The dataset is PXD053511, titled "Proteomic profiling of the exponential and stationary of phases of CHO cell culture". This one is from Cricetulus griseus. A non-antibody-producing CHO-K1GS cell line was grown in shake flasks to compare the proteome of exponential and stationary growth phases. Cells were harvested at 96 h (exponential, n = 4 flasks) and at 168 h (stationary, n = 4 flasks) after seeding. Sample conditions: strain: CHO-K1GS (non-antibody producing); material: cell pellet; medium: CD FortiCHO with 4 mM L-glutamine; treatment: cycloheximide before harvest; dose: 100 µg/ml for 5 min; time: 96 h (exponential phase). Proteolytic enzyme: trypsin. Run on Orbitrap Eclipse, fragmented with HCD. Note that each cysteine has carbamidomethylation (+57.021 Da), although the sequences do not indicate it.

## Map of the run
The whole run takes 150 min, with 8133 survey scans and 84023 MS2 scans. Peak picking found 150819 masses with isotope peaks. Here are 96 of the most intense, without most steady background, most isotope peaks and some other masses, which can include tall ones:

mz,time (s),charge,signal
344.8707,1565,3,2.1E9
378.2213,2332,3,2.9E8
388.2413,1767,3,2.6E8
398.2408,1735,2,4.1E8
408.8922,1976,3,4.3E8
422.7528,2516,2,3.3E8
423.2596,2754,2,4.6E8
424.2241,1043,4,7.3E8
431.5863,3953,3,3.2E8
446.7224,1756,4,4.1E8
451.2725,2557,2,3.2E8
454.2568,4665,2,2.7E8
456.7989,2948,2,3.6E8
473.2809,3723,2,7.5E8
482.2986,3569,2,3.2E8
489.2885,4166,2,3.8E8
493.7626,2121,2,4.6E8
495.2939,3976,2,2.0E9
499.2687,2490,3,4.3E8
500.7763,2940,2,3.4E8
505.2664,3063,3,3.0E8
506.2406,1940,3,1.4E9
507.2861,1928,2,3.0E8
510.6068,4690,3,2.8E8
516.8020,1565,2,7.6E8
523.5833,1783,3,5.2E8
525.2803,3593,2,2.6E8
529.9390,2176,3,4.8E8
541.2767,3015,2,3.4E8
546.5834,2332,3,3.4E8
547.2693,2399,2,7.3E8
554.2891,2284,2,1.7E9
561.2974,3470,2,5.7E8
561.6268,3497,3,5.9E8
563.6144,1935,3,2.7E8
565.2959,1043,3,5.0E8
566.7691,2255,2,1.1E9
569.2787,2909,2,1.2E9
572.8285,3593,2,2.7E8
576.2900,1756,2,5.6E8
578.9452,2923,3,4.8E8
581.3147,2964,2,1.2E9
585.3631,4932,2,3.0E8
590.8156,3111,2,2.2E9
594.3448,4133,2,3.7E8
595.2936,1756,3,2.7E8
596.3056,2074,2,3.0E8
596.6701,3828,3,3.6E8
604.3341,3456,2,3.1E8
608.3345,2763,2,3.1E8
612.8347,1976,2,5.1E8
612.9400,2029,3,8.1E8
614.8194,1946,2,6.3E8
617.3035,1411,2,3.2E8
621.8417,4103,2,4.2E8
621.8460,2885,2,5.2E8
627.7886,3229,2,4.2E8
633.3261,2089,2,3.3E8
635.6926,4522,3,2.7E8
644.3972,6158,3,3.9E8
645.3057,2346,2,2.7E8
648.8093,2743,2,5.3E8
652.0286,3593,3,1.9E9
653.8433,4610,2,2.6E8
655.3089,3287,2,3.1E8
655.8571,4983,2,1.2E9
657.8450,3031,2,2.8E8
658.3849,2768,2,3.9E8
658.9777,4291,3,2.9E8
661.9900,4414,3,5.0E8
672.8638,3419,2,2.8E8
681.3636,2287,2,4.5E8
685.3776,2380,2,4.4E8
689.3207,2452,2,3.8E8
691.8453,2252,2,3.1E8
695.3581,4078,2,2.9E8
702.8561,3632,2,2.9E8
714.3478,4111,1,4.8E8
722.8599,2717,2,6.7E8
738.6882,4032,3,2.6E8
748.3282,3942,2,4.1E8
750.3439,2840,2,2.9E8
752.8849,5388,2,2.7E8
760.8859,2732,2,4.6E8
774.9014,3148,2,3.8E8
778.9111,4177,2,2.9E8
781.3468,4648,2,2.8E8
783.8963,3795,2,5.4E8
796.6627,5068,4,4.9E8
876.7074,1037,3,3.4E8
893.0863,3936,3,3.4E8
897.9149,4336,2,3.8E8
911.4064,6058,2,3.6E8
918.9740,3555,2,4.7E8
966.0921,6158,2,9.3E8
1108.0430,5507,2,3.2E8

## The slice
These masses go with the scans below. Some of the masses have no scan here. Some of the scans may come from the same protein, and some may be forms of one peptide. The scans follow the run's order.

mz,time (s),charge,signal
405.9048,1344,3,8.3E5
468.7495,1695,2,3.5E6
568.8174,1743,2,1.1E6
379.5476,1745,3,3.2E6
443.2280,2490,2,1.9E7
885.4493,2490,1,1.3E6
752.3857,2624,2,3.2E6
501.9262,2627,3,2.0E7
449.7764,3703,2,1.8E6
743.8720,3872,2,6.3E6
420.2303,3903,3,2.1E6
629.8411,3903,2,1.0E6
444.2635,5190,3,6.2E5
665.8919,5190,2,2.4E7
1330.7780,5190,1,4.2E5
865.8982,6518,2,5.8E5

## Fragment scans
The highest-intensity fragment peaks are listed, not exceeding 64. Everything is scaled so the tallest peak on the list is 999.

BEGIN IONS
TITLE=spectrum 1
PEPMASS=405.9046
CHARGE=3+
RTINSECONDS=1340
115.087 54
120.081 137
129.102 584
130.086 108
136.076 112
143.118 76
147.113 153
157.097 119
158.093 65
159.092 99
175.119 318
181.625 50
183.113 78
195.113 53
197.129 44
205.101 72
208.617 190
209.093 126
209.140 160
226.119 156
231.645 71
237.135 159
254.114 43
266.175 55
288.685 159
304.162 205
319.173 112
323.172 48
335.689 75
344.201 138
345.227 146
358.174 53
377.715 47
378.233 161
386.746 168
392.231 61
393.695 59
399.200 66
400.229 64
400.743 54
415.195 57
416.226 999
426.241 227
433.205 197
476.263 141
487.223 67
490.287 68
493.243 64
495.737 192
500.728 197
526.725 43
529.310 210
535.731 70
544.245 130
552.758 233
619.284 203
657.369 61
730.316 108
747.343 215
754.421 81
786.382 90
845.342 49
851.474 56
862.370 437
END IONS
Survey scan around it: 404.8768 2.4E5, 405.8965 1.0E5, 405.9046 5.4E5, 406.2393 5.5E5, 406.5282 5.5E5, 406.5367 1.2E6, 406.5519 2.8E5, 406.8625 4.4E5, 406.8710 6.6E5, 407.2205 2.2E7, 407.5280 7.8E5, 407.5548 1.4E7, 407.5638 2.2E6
Candidate: HVKPPQLPSGR
Estimated probability: 99%
Source protein: Epoxide hydrolase (LOC100758590, A0A8C2QP60)
Fragment matches: 175.119 = y1, 319.173 = y3, 416.226 = y4, 208.617 = y4^2, 529.310 = y5, 657.369 = y6, 754.421 = y7, 377.715 = y7^2, 851.474 = y8, 426.241 = y8^2, 490.287 = y9^2, 237.135 = b2, 231.645 = b4^2, 344.201 = b6^2, 400.743 = b7^2, 158.093 = y1-NH3, 399.200 = y4-NH3, 335.689 = b6-NH3^2, 392.231 = b7-NH3^2, 209.140 = a2, 400.229 = precursor-NH3^3, 323.172 = int. PPQ

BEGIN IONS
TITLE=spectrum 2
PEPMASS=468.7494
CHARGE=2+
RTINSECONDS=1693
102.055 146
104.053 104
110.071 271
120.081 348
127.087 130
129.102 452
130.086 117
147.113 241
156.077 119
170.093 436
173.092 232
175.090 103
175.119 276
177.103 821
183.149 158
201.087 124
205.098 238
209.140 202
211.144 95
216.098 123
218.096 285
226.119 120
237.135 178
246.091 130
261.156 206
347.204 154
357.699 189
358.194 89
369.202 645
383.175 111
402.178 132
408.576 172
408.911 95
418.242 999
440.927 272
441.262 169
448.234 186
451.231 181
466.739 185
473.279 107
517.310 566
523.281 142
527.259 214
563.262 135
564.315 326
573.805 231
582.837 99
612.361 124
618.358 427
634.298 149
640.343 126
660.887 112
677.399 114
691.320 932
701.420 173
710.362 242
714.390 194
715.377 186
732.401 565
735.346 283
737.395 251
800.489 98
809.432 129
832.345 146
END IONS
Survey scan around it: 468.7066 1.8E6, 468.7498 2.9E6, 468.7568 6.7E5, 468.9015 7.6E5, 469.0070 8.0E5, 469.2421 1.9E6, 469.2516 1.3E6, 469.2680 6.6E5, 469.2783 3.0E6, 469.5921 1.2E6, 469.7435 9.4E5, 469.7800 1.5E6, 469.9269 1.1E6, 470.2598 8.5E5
Candidate: GFNTVATAR
Estimated probability: 99%
Source protein: Epoxide hydrolase (LOC100758590, A0A8C2QP60)
Fragment matches: 175.119 = y1, 347.204 = y3, 418.242 = y4, 517.310 = y5, 618.358 = y6, 732.401 = y7, 205.098 = b2, 714.390 = y7-H2O, 715.377 = y7-NH3, 357.699 = y7-H2O^2, 358.194 = y7-NH3^2, 402.178 = b4-H2O, 177.103 = a2, 120.081 = imm F
Probable co-eluting peptide: HVDVLINK (2+, m/z 469.28): 147.113 = y1, 237.135 = b2, 261.156 = y2, 451.231 = b4, 564.315 = b5, 677.399 = b6, 701.420 = y6, 800.489 = y7

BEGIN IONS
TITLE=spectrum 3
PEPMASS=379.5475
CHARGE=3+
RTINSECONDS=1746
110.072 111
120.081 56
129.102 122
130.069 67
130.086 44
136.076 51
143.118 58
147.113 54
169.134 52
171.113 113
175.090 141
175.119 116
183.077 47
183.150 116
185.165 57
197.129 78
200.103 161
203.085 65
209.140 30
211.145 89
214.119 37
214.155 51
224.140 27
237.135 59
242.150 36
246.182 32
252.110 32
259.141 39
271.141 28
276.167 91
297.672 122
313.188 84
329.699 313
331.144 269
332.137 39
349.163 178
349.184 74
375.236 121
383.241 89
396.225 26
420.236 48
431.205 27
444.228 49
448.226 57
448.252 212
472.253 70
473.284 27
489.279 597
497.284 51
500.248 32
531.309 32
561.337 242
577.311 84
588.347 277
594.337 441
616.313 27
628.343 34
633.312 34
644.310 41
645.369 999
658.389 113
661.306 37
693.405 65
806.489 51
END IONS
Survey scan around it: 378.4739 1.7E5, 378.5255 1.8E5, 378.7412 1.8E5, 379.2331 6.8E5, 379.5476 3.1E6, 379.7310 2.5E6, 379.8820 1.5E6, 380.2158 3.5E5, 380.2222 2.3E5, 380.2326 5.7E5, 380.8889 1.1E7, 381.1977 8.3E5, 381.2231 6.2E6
Candidate: MAQLVPNHVK
Estimated probability: 99%
Source protein: Epoxide hydrolase (LOC100758590, A0A8C2QP60)
Fragment matches: 147.113 = y1, 246.182 = y2, 383.241 = y3, 497.284 = y4, 594.337 = y5, 297.672 = y5^2, 693.405 = y6, 806.489 = y7, 203.085 = b2, 331.144 = b3, 444.228 = b4, 129.102 = y1-H2O, 130.086 = y1-NH3, 577.311 = y5-NH3, 175.090 = a2, 313.188 = int. AQL, 349.163 = int. PNH, 110.072 = imm H

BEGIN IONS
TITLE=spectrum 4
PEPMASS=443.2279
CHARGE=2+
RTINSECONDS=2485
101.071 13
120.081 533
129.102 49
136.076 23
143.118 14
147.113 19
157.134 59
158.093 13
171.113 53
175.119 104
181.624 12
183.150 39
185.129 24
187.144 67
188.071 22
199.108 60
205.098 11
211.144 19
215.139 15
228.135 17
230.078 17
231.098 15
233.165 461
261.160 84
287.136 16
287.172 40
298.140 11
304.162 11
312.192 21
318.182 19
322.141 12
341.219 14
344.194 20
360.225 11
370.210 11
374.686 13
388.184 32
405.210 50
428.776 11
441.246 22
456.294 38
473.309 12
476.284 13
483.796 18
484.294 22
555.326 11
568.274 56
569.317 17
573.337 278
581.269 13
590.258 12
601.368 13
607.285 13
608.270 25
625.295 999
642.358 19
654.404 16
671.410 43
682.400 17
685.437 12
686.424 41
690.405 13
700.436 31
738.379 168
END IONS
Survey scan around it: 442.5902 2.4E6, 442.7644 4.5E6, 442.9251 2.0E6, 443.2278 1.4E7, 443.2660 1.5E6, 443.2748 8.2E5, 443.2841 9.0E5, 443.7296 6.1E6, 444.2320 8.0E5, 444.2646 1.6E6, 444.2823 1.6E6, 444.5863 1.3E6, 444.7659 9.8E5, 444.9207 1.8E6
Candidate: FLGYTER
Estimated probability: 99%
Source protein: Epoxide hydrolase (LOC100758590, A0A8C2QP60)
Fragment matches: 175.119 = y1, 304.162 = y2, 405.210 = y3, 568.274 = y4, 625.295 = y5, 738.379 = y6, 261.160 = b2, 318.182 = b3, 158.093 = y1-NH3, 287.136 = y2-NH3, 388.184 = y3-NH3, 607.285 = y5-H2O, 608.270 = y5-NH3, 233.165 = a2, 143.118 = int. LG-CO, 171.113 = int. LG, 231.098 = int. TE, 322.141 = int. GYT, 120.081 = imm F, 136.076 = imm Y
Probable co-eluting peptide: AIVQLVNK (2+, m/z 442.78): 147.113 = y1, 185.129 = b2, 360.225 = y3, 473.309 = y4, 601.368 = y5, 700.436 = y6

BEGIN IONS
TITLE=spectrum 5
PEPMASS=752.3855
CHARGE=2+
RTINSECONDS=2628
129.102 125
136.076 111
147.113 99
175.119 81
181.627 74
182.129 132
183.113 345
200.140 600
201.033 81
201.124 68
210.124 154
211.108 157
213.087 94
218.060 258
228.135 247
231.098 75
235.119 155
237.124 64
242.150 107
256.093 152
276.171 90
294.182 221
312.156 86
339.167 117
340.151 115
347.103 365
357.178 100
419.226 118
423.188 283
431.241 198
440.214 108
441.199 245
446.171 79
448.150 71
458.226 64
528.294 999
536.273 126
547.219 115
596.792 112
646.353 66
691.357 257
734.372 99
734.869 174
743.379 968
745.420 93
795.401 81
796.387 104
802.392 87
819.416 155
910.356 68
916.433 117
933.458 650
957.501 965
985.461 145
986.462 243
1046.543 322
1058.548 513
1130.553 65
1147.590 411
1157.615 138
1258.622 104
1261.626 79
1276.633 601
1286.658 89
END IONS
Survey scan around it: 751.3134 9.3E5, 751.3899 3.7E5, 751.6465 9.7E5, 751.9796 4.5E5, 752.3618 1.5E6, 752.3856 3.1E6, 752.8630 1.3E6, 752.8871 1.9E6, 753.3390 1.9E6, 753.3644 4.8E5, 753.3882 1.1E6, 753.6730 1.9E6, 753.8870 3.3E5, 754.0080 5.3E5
Candidate: QVETLNQYPHFK
Estimated probability: 99%
Source protein: Epoxide hydrolase (LOC100758590, A0A8C2QP60)
Fragment matches: 147.113 = y1, 294.182 = y2, 431.241 = y3, 528.294 = y4, 691.357 = y5, 819.416 = y6, 933.458 = y7, 1046.543 = y8, 1147.590 = y9, 1276.633 = y10, 228.135 = b2, 357.178 = b3, 458.226 = b4, 129.102 = y1-H2O, 276.171 = y2-H2O, 802.392 = y6-NH3, 916.433 = y7-NH3, 1258.622 = y10-H2O, 210.124 = b2-H2O, 211.108 = b2-NH3, 339.167 = b3-H2O, 340.151 = b3-NH3, 440.214 = b4-H2O, 441.199 = b4-NH3, 795.401 = b7-H2O, 796.387 = b7-NH3, 596.792 = b10-H2O^2, 200.140 = a2, 743.379 = precursor-H2O^2, 213.087 = int. ET-H2O, 231.098 = int. ET, 235.119 = int. PH, 136.076 = imm Y
Probable co-eluting peptide: GCEVTPDVNISGQK (2+, m/z 752.36): 218.060 = b2, 347.103 = b3, 419.226 = y4, 446.171 = b4, 547.219 = b5, 646.353 = y6, 745.420 = y7, 957.501 = y9, 1058.548 = y10, 1157.615 = y11, 1286.658 = y12

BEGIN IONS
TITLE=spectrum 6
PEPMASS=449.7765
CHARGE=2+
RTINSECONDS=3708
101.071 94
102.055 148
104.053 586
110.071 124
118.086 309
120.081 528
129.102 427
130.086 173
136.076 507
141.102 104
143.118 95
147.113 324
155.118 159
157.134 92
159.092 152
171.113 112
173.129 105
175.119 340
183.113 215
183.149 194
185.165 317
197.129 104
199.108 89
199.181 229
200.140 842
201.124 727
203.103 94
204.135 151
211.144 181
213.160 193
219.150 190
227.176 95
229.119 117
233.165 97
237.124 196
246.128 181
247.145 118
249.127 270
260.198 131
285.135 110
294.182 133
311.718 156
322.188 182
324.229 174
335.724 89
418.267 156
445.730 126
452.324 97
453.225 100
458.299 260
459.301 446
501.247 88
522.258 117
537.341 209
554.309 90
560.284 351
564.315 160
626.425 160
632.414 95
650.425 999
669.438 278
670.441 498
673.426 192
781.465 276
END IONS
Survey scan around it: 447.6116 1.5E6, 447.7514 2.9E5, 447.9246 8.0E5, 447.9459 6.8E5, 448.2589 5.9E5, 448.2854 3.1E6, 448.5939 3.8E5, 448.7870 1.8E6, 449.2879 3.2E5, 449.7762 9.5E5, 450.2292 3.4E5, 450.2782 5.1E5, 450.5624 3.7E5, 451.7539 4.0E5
Candidate: TPKPLLMV
Estimated probability: 90%
Source protein: Epoxide hydrolase (LOC100758590, A0A8C2QP60)
Fragment matches: 118.086 = y1, 249.127 = y2, 199.108 = b2, 537.341 = b5, 650.425 = b6, 781.465 = b7, 632.414 = b6-H2O, 171.113 = a2, 324.229 = int. PLL, 452.324 = int. KPLL, 104.053 = imm M

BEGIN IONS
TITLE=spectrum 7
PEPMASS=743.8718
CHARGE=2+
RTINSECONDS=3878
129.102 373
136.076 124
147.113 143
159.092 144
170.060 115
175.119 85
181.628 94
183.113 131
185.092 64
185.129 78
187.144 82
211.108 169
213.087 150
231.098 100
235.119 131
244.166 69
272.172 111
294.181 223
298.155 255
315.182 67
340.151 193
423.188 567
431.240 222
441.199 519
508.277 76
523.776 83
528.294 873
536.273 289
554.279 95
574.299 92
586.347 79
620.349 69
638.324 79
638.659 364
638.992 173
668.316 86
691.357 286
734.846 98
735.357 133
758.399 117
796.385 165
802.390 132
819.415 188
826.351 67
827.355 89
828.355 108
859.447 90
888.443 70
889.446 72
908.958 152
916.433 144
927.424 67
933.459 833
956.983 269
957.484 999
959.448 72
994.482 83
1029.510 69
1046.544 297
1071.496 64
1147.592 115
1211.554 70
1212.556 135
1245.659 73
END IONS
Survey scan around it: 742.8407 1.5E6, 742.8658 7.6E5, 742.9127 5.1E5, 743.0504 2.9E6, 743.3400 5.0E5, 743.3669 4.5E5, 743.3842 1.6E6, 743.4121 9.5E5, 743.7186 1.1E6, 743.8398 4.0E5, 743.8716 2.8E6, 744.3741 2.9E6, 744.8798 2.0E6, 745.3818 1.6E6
Against scan 5, this peptide measures about 17.03 Da lighter. Recurring here: that scan's y2, y3, y4, y5, y6, y7, y8 and y9. Moved by the same mass: scan 5's b2 to 211.108, b3 to 340.151, b4 to 441.199.
Candidate: [Gln->pyro-Glu]-QVETLNQYPHFK
Estimated probability: 99%
Source protein: Epoxide hydrolase (LOC100758590, A0A8C2QP60)
Fragment matches: 147.113 = y1, 294.181 = y2, 431.240 = y3, 528.294 = y4, 691.357 = y5, 819.415 = y6, 933.459 = y7, 1046.544 = y8, 523.776 = y8^2, 1147.592 = y9, 574.299 = y9^2, 211.108 = b2, 340.151 = b3, 441.199 = b4, 554.279 = b5, 796.385 = b7, 959.448 = b8, 129.102 = y1-H2O, 802.390 = y6-NH3, 916.433 = y7-NH3, 1029.510 = y8-NH3, 423.188 = b4-H2O, 536.273 = b5-H2O, 183.113 = a2, 735.357 = precursor-NH3^2, 213.087 = int. ET-H2O, 231.098 = int. ET, 235.119 = int. PH, 136.076 = imm Y

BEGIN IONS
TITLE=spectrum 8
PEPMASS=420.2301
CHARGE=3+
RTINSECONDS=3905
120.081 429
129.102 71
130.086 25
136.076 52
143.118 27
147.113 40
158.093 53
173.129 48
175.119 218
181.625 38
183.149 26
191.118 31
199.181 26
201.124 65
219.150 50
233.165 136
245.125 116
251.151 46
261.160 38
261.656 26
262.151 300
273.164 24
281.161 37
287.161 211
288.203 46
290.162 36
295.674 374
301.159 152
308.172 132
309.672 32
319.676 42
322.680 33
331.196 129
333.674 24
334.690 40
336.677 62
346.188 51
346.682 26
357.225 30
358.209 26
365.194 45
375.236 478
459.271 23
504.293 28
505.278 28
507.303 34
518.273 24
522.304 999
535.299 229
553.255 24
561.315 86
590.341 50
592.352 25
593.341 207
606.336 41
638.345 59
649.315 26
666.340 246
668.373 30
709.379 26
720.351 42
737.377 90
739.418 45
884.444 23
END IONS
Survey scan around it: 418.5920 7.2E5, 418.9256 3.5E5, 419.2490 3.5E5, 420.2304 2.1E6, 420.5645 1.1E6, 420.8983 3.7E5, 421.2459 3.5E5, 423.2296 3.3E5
Candidate: GLHLNMAFISR
Estimated probability: 99%
Source protein: Epoxide hydrolase (LOC100758590, A0A8C2QP60)
Fragment matches: 175.119 = y1, 262.151 = y2, 375.236 = y3, 522.304 = y4, 261.656 = y4^2, 593.341 = y5, 308.172 = b3, 535.299 = b5, 666.340 = b6, 333.674 = b6^2, 737.377 = b7, 884.444 = b8, 158.093 = y1-NH3, 245.125 = y2-NH3, 357.225 = y3-H2O, 358.209 = y3-NH3, 504.293 = y4-H2O, 505.278 = y4-NH3, 290.162 = b3-H2O, 518.273 = b5-NH3, 649.315 = b6-NH3, 720.351 = b7-NH3, 143.118 = a2, 507.303 = a5, 638.345 = a6, 709.379 = a7, 173.129 = int. IS-CO, 201.124 = int. IS, 233.165 = int. FI-CO, 251.151 = int. LH, 261.160 = int. FI, 365.194 = int. HLN, 120.081 = imm F

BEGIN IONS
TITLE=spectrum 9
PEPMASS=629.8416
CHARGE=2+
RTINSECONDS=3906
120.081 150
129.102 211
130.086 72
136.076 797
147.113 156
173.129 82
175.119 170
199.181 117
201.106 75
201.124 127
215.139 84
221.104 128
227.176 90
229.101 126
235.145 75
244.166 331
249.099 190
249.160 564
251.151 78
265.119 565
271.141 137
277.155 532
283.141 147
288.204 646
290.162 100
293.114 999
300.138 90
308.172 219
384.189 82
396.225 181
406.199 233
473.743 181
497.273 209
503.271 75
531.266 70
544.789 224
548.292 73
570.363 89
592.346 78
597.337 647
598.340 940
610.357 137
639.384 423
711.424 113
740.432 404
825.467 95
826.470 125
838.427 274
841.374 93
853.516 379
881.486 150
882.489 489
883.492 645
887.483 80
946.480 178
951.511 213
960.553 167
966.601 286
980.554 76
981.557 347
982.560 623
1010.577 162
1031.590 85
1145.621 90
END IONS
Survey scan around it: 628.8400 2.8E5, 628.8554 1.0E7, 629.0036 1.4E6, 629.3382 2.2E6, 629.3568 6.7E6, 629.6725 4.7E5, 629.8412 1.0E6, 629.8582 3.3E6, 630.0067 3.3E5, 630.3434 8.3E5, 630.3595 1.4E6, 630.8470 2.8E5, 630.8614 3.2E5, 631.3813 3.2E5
Candidate: GLHLNMAFISR
Estimated probability: 90%
Source protein: Epoxide hydrolase (LOC100758590, A0A8C2QP60)
Fragment matches: 175.119 = y1, 838.427 = y7, 951.511 = y8, 544.789 = y9^2, 308.172 = b3, 290.162 = b3-H2O, 120.081 = imm F

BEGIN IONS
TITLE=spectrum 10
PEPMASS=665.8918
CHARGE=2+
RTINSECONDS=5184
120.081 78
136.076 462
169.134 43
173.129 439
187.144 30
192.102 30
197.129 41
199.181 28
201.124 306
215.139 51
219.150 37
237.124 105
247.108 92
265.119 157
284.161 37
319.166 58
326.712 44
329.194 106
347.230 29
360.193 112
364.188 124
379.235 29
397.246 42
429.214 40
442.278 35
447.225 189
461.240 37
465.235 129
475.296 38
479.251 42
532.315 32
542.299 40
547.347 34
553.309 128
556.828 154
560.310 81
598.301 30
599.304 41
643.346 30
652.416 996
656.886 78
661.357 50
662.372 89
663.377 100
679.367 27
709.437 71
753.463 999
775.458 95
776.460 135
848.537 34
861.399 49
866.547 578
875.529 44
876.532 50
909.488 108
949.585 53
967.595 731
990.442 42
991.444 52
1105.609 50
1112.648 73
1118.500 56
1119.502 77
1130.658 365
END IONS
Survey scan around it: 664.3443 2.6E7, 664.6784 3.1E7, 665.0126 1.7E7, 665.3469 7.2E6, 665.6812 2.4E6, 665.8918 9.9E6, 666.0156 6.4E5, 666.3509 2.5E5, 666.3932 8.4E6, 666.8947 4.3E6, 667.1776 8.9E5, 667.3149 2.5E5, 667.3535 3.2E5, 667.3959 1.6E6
Candidate: SLYTLTPLLGPR
Estimated probability: 99%
Source protein: Epoxide hydrolase (LOC100758590, A0A8C2QP60)
Fragment matches: 329.194 = y3, 442.278 = y4, 652.416 = y6, 326.712 = y6^2, 753.463 = y7, 866.547 = y8, 967.595 = y9, 1130.658 = y10, 201.124 = b2, 364.188 = b3, 465.235 = b4, 679.367 = b6, 848.537 = y8-H2O, 949.585 = y9-H2O, 475.296 = y9-H2O^2, 1112.648 = y10-H2O, 556.828 = y10-H2O^2, 447.225 = b4-H2O, 560.310 = b5-H2O, 661.357 = b6-H2O, 173.129 = a2, 656.886 = precursor-H2O^2, 187.144 = int. TL-CO, 197.129 = int. TL-H2O, 215.139 = int. TL, 237.124 = int. YT-CO, 247.108 = int. YT-H2O, 265.119 = int. YT, 479.251 = int. YTLT, 136.076 = imm Y
Probable co-eluting peptide: FVDHVFDEQVIDSLTVK (3+, m/z 664.34): 347.230 = y3, 547.347 = y5, 598.301 = b5, 662.372 = y6, 775.458 = y7

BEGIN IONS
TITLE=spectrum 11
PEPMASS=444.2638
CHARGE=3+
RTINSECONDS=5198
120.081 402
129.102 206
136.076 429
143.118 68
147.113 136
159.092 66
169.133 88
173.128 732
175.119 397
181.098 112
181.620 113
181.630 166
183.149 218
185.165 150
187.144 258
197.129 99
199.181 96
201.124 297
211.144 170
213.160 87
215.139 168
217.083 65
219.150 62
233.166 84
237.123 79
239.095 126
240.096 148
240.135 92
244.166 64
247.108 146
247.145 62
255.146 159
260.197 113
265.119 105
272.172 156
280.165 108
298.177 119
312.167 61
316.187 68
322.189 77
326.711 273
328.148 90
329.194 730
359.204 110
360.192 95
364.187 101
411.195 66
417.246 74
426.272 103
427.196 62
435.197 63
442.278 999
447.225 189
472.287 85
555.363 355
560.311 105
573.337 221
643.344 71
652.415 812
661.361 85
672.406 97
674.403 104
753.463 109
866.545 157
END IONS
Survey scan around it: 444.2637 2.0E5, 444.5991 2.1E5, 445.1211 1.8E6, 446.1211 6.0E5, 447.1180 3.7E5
Same neutral mass as scan 10, at another charge and at about the same time. Recurring here: scan 10's b2, b3, y3, y4, y6, y6^2, y7 and y8.
Candidate: SLYTLTPLLGPR
Estimated probability: 99%
Source protein: Epoxide hydrolase (LOC100758590, A0A8C2QP60)
Fragment matches: 175.119 = y1, 272.172 = y2, 329.194 = y3, 442.278 = y4, 555.363 = y5, 652.415 = y6, 326.711 = y6^2, 753.463 = y7, 866.545 = y8, 201.124 = b2, 364.187 = b3, 255.146 = y2-NH3, 312.167 = y3-NH3, 447.225 = b4-H2O, 560.311 = b5-H2O, 661.361 = b6-H2O, 173.128 = a2, 183.149 = int. PL-CO, 187.144 = int. TL-CO, 197.129 = int. TL-H2O, 211.144 = int. PL, 215.139 = int. TL, 237.123 = int. YT-CO, 247.108 = int. YT-H2O, 265.119 = int. YT, 298.177 = int. TLT-H2O, 316.187 = int. TLT, 136.076 = imm Y

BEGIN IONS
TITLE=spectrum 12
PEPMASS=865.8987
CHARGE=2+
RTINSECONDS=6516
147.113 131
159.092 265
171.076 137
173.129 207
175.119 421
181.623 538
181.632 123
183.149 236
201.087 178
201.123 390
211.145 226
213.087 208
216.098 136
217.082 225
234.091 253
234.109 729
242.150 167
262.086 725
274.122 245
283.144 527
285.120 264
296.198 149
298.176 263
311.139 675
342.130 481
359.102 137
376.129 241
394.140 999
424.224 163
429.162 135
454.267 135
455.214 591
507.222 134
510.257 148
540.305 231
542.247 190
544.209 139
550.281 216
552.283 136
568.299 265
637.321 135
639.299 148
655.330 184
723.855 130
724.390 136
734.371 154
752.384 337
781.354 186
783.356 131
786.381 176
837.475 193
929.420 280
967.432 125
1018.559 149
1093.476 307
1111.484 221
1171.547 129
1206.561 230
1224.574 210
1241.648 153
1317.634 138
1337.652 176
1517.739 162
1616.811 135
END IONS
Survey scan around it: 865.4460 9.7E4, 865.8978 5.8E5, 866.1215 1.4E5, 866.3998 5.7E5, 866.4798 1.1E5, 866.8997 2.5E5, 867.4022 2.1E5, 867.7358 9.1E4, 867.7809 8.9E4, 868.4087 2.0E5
Candidate: FYIQGGDWGSLICTN
Estimated probability: 99%
Source protein: Epoxide hydrolase (LOC100758590, A0A8C2QP60)
Fragment matches: 234.109 = y2, 394.140 = y3, 507.222 = y4, 311.139 = b2, 424.224 = b3, 552.283 = b4, 781.354 = b7, 967.432 = b8, 1111.484 = b10, 1224.574 = b11, 1337.652 = b12, 216.098 = y2-H2O, 217.082 = y2-NH3, 376.129 = y3-H2O, 1093.476 = b10-H2O, 1206.561 = b11-H2O, 283.144 = a2, 159.092 = imm W

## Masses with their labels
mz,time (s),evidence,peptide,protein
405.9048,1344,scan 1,HVKPPQLPSGR,Epoxide hydrolase (A0A8C2QP60)
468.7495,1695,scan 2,GFNTVATAR,Epoxide hydrolase (A0A8C2QP60)
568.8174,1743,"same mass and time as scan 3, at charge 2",MAQLVPNHVK,Epoxide hydrolase (A0A8C2QP60)
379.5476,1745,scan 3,MAQLVPNHVK,Epoxide hydrolase (A0A8C2QP60)
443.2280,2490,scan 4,FLGYTER,Epoxide hydrolase (A0A8C2QP60)
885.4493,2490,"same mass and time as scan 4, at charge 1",FLGYTER,Epoxide hydrolase (A0A8C2QP60)
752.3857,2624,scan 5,QVETLNQYPHFK,Epoxide hydrolase (A0A8C2QP60)
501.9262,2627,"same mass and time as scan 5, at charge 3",QVETLNQYPHFK,Epoxide hydrolase (A0A8C2QP60)
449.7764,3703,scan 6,TPKPLLMV,Epoxide hydrolase (A0A8C2QP60)
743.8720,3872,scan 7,[Gln->pyro-Glu]-QVETLNQYPHFK,Epoxide hydrolase (A0A8C2QP60)
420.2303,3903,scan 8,GLHLNMAFISR,Epoxide hydrolase (A0A8C2QP60)
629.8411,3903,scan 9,GLHLNMAFISR,Epoxide hydrolase (A0A8C2QP60)
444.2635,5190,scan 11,SLYTLTPLLGPR,Epoxide hydrolase (A0A8C2QP60)
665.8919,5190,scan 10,SLYTLTPLLGPR,Epoxide hydrolase (A0A8C2QP60)
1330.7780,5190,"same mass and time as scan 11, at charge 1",SLYTLTPLLGPR,Epoxide hydrolase (A0A8C2QP60)
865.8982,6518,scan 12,FYIQGGDWGSLICTN,Epoxide hydrolase (A0A8C2QP60)

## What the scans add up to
- Scans 1, 2, 3, 4, 5, 6, 7, 8, 9, 10, 11 and 12: 9 peptides of Epoxide hydrolase (LOC100758590, A0A8C2QP60). These scans cover residues 106-117, 129-147, 198-206, 220-267 and 271-277 of its 455 residues.